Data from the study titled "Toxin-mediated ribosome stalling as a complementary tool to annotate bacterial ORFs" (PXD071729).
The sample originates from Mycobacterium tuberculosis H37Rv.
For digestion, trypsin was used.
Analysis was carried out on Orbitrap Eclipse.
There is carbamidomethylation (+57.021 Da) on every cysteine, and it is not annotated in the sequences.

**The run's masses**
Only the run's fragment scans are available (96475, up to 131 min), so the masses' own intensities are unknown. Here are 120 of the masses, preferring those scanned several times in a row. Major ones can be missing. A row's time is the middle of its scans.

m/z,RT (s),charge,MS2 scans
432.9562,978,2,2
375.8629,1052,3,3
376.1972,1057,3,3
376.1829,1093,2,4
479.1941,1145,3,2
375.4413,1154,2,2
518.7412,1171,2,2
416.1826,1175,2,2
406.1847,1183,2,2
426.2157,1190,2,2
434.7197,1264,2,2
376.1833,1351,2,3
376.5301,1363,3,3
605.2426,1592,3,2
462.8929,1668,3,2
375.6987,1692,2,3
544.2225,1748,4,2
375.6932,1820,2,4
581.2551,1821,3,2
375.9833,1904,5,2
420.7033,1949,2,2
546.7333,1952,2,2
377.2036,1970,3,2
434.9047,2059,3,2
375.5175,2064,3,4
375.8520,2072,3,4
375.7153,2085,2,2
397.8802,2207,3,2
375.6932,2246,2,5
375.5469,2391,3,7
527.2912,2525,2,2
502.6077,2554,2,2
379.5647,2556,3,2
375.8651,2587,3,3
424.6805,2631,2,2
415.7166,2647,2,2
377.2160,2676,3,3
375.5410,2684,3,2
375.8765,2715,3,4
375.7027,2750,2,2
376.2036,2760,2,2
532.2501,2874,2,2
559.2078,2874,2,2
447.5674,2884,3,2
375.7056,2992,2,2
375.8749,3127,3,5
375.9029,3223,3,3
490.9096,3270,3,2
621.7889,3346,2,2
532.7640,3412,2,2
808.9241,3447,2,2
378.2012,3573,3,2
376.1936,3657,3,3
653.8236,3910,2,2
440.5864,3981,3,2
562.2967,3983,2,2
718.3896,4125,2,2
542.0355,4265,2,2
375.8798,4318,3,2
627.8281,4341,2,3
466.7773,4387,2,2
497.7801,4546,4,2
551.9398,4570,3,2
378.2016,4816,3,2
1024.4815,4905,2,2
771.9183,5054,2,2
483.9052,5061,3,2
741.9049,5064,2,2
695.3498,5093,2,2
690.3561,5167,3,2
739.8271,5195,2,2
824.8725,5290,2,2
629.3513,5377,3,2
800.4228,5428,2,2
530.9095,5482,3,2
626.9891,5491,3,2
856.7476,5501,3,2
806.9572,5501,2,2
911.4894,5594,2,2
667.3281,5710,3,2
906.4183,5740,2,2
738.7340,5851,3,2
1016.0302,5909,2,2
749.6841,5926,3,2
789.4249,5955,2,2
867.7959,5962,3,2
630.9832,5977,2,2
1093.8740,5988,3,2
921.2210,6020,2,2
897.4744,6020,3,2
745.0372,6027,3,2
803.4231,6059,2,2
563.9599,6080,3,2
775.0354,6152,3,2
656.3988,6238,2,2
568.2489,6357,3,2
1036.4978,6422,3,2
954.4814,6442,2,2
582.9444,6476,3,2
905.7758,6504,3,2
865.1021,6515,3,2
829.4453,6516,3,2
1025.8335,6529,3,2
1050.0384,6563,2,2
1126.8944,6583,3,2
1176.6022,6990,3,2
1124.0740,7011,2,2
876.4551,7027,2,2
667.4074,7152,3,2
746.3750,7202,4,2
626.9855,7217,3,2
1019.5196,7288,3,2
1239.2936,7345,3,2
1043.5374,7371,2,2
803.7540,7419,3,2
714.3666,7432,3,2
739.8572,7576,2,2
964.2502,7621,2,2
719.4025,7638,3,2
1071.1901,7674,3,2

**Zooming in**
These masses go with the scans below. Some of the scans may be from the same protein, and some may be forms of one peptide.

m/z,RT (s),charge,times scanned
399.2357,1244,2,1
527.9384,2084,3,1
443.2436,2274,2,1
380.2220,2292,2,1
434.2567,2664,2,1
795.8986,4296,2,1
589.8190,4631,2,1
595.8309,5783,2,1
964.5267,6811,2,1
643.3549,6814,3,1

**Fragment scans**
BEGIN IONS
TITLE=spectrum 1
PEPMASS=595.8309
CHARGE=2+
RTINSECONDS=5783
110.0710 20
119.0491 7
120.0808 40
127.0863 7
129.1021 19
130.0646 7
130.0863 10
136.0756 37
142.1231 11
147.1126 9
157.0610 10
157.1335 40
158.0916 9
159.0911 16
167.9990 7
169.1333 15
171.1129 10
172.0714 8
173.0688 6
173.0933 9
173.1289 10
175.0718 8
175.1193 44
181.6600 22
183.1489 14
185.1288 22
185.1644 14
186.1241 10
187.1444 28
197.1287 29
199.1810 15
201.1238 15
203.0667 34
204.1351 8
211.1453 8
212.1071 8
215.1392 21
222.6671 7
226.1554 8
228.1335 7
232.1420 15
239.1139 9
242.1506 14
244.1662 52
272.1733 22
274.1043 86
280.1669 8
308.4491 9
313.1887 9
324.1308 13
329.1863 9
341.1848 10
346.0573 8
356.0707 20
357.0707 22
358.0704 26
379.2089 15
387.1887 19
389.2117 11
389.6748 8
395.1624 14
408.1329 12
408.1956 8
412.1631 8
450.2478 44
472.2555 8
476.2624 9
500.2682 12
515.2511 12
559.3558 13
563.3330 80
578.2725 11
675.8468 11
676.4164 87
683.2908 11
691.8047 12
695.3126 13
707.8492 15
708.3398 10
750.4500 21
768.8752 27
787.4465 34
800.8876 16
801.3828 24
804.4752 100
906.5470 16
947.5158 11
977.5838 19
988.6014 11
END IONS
Annotated peaks: 175.1193 is y1+ +R | 232.1420 is y2+ +G | 379.2089 is y3+ +F | 450.2478 is y4+ +A | 563.3330 is y5+ +I | 676.4164 is y6+ +I | 804.4752 is y7+ +Q | 988.6014 is y9+ +AL | 203.0667 is b2+ +SD | 274.1043 is b3+ +A | 387.1887 is b4+ +L | 515.2511 is b5+ +Q | 158.0916 is y1-NH3+ | 787.4465 is y7-NH3+ | 175.0718 is a2+ | 313.1887 is ALQ internal | 120.0808 is F immonium
Candidate sequences:
- SDALQIIAFGR 99%
Protein: Uncharacterized protein Rv0959 (Rv0959, P9WKN1) (or a close relative)

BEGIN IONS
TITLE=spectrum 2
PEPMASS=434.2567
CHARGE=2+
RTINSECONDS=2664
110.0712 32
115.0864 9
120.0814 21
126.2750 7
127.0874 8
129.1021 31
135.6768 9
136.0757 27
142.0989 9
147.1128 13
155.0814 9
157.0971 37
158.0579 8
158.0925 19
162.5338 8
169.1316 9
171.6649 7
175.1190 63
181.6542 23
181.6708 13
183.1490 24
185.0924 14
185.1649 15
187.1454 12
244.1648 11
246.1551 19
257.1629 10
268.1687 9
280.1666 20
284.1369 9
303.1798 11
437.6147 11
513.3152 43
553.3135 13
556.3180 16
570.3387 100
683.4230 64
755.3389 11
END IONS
Annotated peaks: 175.1190 is y1+ +R | 246.1551 is y2+ +A | 513.3152 is y5+ +PVA | 257.1629 is y5++ | 570.3387 is y6+ +G | 683.4230 is y7+ +L | 185.0924 is b2+ +SP | 158.0925 is y1-NH3+ | 553.3135 is y6-NH3+ | 280.1666 is b3-H2O+ | 157.0971 is a2+ | 127.0874 is GP-CO internal | 155.0814 is GP internal
Candidate sequences:
- SPLGPVAAR 99%
Protein: Putative hydrolase LipZ (lipZ, P9WLR1)

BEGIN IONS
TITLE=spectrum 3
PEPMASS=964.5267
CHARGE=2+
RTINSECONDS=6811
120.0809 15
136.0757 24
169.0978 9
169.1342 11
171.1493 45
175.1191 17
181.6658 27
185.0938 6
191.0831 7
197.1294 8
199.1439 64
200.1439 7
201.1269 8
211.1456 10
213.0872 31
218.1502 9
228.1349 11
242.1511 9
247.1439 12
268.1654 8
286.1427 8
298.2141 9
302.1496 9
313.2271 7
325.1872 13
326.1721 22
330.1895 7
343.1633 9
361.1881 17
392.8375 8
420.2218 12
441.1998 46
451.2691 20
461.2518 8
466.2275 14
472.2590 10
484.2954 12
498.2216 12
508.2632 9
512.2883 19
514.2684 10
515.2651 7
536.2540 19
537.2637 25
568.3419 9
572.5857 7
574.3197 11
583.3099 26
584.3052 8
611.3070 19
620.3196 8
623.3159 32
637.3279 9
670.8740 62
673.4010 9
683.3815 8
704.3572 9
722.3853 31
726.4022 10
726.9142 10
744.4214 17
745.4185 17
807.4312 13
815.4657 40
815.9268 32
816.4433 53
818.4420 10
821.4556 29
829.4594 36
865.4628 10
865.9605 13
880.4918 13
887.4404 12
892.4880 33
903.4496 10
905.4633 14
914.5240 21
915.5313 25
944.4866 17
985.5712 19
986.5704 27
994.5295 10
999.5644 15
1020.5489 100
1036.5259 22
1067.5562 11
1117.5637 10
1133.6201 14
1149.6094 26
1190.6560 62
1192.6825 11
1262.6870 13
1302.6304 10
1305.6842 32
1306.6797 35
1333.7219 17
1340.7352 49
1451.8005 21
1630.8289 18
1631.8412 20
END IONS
Annotated peaks: 175.1191 is y1+ +R | 451.2691 is y3+ +YL | 623.3159 is y5+ +GD | 722.3853 is y6+ +V | 821.4556 is y7+ +V | 892.4880 is y8+ +A | 1020.5489 is y10+ +GA | 1133.6201 is y11+ +L | 1190.6560 is y12+ +G | 1305.6842 is y13+ +D | 1630.8289 is y16+ +PDL | 815.9268 is y16++ | 865.4628 is y17++ +V | 199.1439 is b2+ +VV | 298.2141 is b3+ +V | 171.1493 is a2+ | 228.1349 is GLG internal | 242.1511 is LGA internal | 286.1427 is LDG internal | 326.1721 is PDL internal | 343.1633 is DGLG internal | 441.1998 is PDLD internal | 498.2216 is PDLDG internal | 611.3070 is PDLDGL internal | 136.0757 is Y immonium | 865.9605 is y17++ isotope | 1306.6797 is y13+ isotope | 1631.8412 is y16+ isotope
Candidate sequences:
- VVVPDLDGLGAAVVGDYLR 99%
Protein: Uncharacterized protein Rv0959 (Rv0959, P9WKN1) (or a close relative)
Probable second peptide in the scan: LGM[+15.9949]FAPALSYLEEPDGPVAVAAVDGALAK, charge 3, m/z 963.50; its peaks: 218.1502 is y2+ | 536.2540 is b5+ | 574.3197 is y6+ | 744.4214 is y8+ | 815.4657 is y9+ | 985.5712 is y11+

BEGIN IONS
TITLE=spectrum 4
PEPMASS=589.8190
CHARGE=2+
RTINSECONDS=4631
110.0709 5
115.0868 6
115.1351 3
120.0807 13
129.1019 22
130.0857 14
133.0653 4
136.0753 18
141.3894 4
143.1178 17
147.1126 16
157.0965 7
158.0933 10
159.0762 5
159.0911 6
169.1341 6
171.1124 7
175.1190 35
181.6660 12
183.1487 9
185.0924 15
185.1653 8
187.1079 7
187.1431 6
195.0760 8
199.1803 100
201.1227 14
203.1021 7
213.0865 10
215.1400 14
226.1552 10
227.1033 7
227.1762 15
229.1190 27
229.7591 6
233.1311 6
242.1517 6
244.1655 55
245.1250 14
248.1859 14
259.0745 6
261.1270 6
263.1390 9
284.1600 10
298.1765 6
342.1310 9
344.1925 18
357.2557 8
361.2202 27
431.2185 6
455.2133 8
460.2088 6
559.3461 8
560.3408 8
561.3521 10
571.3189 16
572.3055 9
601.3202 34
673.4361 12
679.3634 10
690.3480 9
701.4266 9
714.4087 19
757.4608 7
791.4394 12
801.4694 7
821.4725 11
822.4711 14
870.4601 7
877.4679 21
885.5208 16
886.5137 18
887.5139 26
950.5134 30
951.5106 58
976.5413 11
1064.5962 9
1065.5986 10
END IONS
Annotated peaks: 147.1126 is y1+ +K | 601.3202 is y5+ | 714.4087 is y6+ +L | 877.4679 is y7+ +Y | 976.5413 is y8+ +V | 203.1021 is b2+ +TT | 129.1019 is y1-H2O+ | 130.0857 is y1-NH3+ | 185.0924 is b2-H2O+ | 284.1600 is b3-H2O+ | 136.0753 is Y immonium
Candidate sequences:
- TTVYLPDELK 99%
Protein: Antitoxin VapB26 (vapB26, O53778)

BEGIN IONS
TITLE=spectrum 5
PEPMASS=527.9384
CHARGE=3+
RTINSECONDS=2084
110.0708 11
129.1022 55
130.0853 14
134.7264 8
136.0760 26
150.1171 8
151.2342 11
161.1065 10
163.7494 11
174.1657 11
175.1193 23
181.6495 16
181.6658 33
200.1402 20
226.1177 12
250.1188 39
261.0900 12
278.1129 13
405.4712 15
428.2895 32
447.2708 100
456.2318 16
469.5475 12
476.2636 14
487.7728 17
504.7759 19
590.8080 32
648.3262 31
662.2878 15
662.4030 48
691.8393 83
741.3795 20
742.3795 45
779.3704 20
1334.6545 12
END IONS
Annotated peaks: 175.1193 is y1+ +R | 447.2708 is y8++ | 590.8080 is y11++ +GDD | 648.3262 is y12++ +D | 691.8393 is y13++ +S | 200.1402 is b2+ +AK
Candidate sequences:
- AKSDGDDPLRPASPR 90%
Protein: Uncharacterized protein Rv0959 (Rv0959, P9WKN1) (or a close relative)

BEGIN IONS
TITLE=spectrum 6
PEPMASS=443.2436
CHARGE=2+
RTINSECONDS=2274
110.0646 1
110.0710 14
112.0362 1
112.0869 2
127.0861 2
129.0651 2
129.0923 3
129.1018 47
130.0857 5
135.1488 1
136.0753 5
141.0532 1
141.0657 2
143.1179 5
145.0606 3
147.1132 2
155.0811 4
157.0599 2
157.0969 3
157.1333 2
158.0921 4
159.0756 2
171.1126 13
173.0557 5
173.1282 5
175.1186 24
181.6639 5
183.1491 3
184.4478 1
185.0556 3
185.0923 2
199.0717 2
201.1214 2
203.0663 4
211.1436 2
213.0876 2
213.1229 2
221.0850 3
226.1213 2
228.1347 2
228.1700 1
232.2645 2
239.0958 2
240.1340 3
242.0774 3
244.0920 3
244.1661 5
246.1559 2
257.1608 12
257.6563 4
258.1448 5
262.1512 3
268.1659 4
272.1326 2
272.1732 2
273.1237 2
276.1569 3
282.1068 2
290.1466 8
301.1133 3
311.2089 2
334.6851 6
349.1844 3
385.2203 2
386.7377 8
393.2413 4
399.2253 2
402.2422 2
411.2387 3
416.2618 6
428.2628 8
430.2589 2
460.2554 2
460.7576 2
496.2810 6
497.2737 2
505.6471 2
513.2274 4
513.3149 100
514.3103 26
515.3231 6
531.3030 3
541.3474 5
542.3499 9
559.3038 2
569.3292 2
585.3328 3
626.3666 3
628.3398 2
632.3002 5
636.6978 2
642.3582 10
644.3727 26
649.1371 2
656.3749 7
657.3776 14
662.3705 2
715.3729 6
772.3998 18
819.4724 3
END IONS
Annotated peaks: 175.1186 is y1+ +R | 246.1559 is y2+ +A | 416.2618 is y4+ +GL | 513.3149 is y5+ +P | 257.1608 is y5++ | 628.3398 is y6+ +D | 715.3729 is y7+ +S | 772.3998 is y8+ +G | 171.1126 is b2+ +LG | 258.1448 is b3+ +S | 158.0921 is y1-NH3+ | 349.1844 is y7-H2O++ | 240.1340 is b3-H2O+ | 143.1179 is a2+ | 268.1659 is PGL internal | 112.0869 is R-NH3 immonium
Candidate sequences:
- LGSDPGLAR 99%
Protein: Uncharacterized protein Rv0959 (Rv0959, P9WKN1) (or a close relative)

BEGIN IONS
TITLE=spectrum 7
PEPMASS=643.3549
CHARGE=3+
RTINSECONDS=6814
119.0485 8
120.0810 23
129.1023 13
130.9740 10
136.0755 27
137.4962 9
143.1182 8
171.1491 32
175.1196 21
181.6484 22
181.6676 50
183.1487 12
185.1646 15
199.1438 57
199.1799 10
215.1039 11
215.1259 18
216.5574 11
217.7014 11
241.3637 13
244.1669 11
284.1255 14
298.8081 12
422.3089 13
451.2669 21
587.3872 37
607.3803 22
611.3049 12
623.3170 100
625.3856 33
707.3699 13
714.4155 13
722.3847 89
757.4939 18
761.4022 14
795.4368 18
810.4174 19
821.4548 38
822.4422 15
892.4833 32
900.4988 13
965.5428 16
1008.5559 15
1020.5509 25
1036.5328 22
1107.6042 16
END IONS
The same neutral mass as scan 3, at another charge and at about the same time. Recurring here: that scan's b2+, y1+, y3+, y5+, y6+, y7+, y8+ and y10+.
Annotated peaks: 175.1196 is y1+ +R | 451.2669 is y3+ +YL | 623.3170 is y5+ +GD | 722.3847 is y6+ +V | 821.4548 is y7+ +V | 892.4833 is y8+ +A | 1020.5509 is y10+ +GA | 199.1438 is b2+ +VV | 795.4368 is b8+ | 965.5428 is b10+ +LG | 1107.6042 is b12+ +AA | 171.1491 is a2+ | 611.3049 is PDLDGL internal | 136.0755 is Y immonium
Candidate sequences:
- VVVPDLDGLGAAVVGDYLR 99%
Protein: Uncharacterized protein Rv0959 (Rv0959, P9WKN1) (or a close relative)

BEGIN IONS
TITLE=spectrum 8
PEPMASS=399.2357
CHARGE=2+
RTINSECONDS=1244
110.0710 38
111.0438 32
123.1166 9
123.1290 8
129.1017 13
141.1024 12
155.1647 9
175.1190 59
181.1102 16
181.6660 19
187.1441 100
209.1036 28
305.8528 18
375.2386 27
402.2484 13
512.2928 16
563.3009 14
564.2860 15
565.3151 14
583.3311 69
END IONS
Annotated peaks: 175.1190 is y1+ +R | 375.2386 is y3+ +TV | 512.2928 is y4+ +H | 583.3311 is y5+ +A | 565.3151 is y5-H2O+ | 187.1441 is a2+ | 181.1102 is AH-CO internal | 209.1036 is AH internal | 110.0710 is H immonium
Candidate sequences:
- TIAHTVR 80%
- another sequence or form 20%
Protein: Uncharacterized protein Rv0959 (Rv0959, P9WKN1) (or a close relative), if the peptide is right

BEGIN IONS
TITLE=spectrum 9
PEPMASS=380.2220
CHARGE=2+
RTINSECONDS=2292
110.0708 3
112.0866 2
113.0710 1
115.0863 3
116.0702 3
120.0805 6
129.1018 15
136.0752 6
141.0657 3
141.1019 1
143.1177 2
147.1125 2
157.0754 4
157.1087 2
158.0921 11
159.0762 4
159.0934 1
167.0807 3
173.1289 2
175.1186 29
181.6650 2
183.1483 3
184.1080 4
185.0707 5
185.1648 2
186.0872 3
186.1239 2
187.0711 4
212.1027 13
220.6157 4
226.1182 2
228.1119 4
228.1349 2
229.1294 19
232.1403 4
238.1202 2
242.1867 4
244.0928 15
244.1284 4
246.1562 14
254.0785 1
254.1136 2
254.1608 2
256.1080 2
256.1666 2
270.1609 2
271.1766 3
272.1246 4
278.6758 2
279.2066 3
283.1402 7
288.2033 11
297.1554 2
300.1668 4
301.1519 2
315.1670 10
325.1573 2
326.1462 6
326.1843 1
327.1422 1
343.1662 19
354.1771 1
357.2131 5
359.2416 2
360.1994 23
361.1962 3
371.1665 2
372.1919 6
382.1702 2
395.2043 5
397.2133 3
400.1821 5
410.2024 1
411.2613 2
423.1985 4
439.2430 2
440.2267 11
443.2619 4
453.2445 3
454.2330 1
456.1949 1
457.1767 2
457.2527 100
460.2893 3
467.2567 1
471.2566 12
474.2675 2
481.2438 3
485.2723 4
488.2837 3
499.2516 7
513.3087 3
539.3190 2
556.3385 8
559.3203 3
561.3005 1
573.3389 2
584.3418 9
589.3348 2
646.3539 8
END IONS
Annotated peaks: 175.1186 is y1+ +R | 288.2033 is y2+ +L | 359.2416 is y3+ +A | 460.2893 is y4+ +T | 589.3348 is y5+ +E | 646.3539 is y6+ +G | 157.1087 is y1-H2O+ | 158.0921 is y1-NH3+ | 271.1766 is y2-NH3+ | 443.2619 is y4-NH3+ | 315.1670 is y6-NH3++ | 454.2330 is b5-H2O+ | 143.1177 is a2+ | 112.0866 is R-NH3 immonium | 159.0934 is y1-NH3+ isotope
Candidate sequences:
- LGETALR 90%
Protein: Uncharacterized protein Rv0959 (Rv0959, P9WKN1) (or a close relative)
Probable second peptide in the scan: LKDAGVVPNAR, charge 3, m/z 380.56; its peaks: 242.1867 is b2+ | 246.1562 is y2+ | 357.2131 is b3+ | 360.1994 is y3+ | 457.2527 is y4+ | 485.2723 is b5+ | 584.3418 is b6+

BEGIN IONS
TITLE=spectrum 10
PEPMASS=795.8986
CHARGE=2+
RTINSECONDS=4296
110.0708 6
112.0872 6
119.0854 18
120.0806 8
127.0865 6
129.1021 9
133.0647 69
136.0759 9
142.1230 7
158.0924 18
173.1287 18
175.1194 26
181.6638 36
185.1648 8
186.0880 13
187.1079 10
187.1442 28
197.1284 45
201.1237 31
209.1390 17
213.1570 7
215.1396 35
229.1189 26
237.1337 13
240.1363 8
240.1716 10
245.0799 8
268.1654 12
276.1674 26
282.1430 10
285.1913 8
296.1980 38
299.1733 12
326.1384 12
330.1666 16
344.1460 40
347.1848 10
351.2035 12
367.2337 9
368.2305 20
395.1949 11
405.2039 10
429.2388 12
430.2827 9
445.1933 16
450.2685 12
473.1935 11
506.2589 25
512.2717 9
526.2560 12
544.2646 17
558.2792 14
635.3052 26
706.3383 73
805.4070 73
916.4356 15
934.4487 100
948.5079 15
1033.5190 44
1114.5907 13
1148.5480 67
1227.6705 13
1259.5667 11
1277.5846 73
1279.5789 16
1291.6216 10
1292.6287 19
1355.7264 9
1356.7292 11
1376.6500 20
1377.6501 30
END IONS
Annotated peaks: 175.1194 is y1+ +R | 276.1674 is y2+ +T | 506.2589 is y4+ +TE | 635.3052 is y5+ +E | 706.3383 is y6+ +A | 805.4070 is y7+ +V | 934.4487 is y8+ +E | 1033.5190 is y9+ +V | 1148.5480 is y10+ +D | 1277.5846 is y11+ +E | 1376.6500 is y12+ +V | 215.1396 is b2+ +IT | 558.2792 is b5+ +VED | 158.0924 is y1-NH3+ | 916.4356 is y8-H2O+ | 1259.5667 is y11-H2O+ | 197.1284 is b2-H2O+ | 296.1980 is b3-H2O+ | 187.1442 is a2+ | 173.1287 is TV-CO internal | 201.1237 is TV internal | 229.1189 is VE internal | 326.1384 is VED-H2O internal | 330.1666 is TVE internal | 344.1460 is VED internal | 445.1933 is TVED internal | 112.0872 is R-NH3 immonium | 1377.6501 is y12+ isotope
Candidate sequences:
- ITVEDVEVAETETR 99%
Protein: Uncharacterized protein Rv0959 (Rv0959, P9WKN1) (or a close relative)

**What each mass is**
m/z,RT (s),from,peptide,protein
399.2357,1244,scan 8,TIAHTVR (uncertain),"Rv0959 (or a close relative), if the peptide is right"
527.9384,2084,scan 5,AKSDGDDPLRPASPR,Rv0959 (or a close relative)
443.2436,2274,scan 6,LGSDPGLAR,Rv0959 (or a close relative)
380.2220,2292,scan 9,LGETALR,Rv0959 (or a close relative)
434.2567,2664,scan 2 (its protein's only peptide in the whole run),SPLGPVAAR,lipZ (rests on one peptide)
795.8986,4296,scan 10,ITVEDVEVAETETR,Rv0959 (or a close relative)
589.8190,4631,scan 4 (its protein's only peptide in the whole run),TTVYLPDELK,vapB26 (rests on one peptide)
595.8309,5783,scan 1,SDALQIIAFGR,Rv0959 (or a close relative)
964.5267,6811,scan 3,VVVPDLDGLGAAVVGDYLR,Rv0959 (or a close relative)
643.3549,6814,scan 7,VVVPDLDGLGAAVVGDYLR,Rv0959 (or a close relative)

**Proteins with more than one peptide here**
- Scans 1, 3, 5, 6, 7, 9 and 10: 6 peptides of Uncharacterized protein Rv0959 (Rv0959, P9WKN1). These scans cover residues 2-16, 398-404, 466-479, 520-530, 629-637 and 650-668 of its 672 residues. Each could also come from a close relative. Scan 8 may belong here too.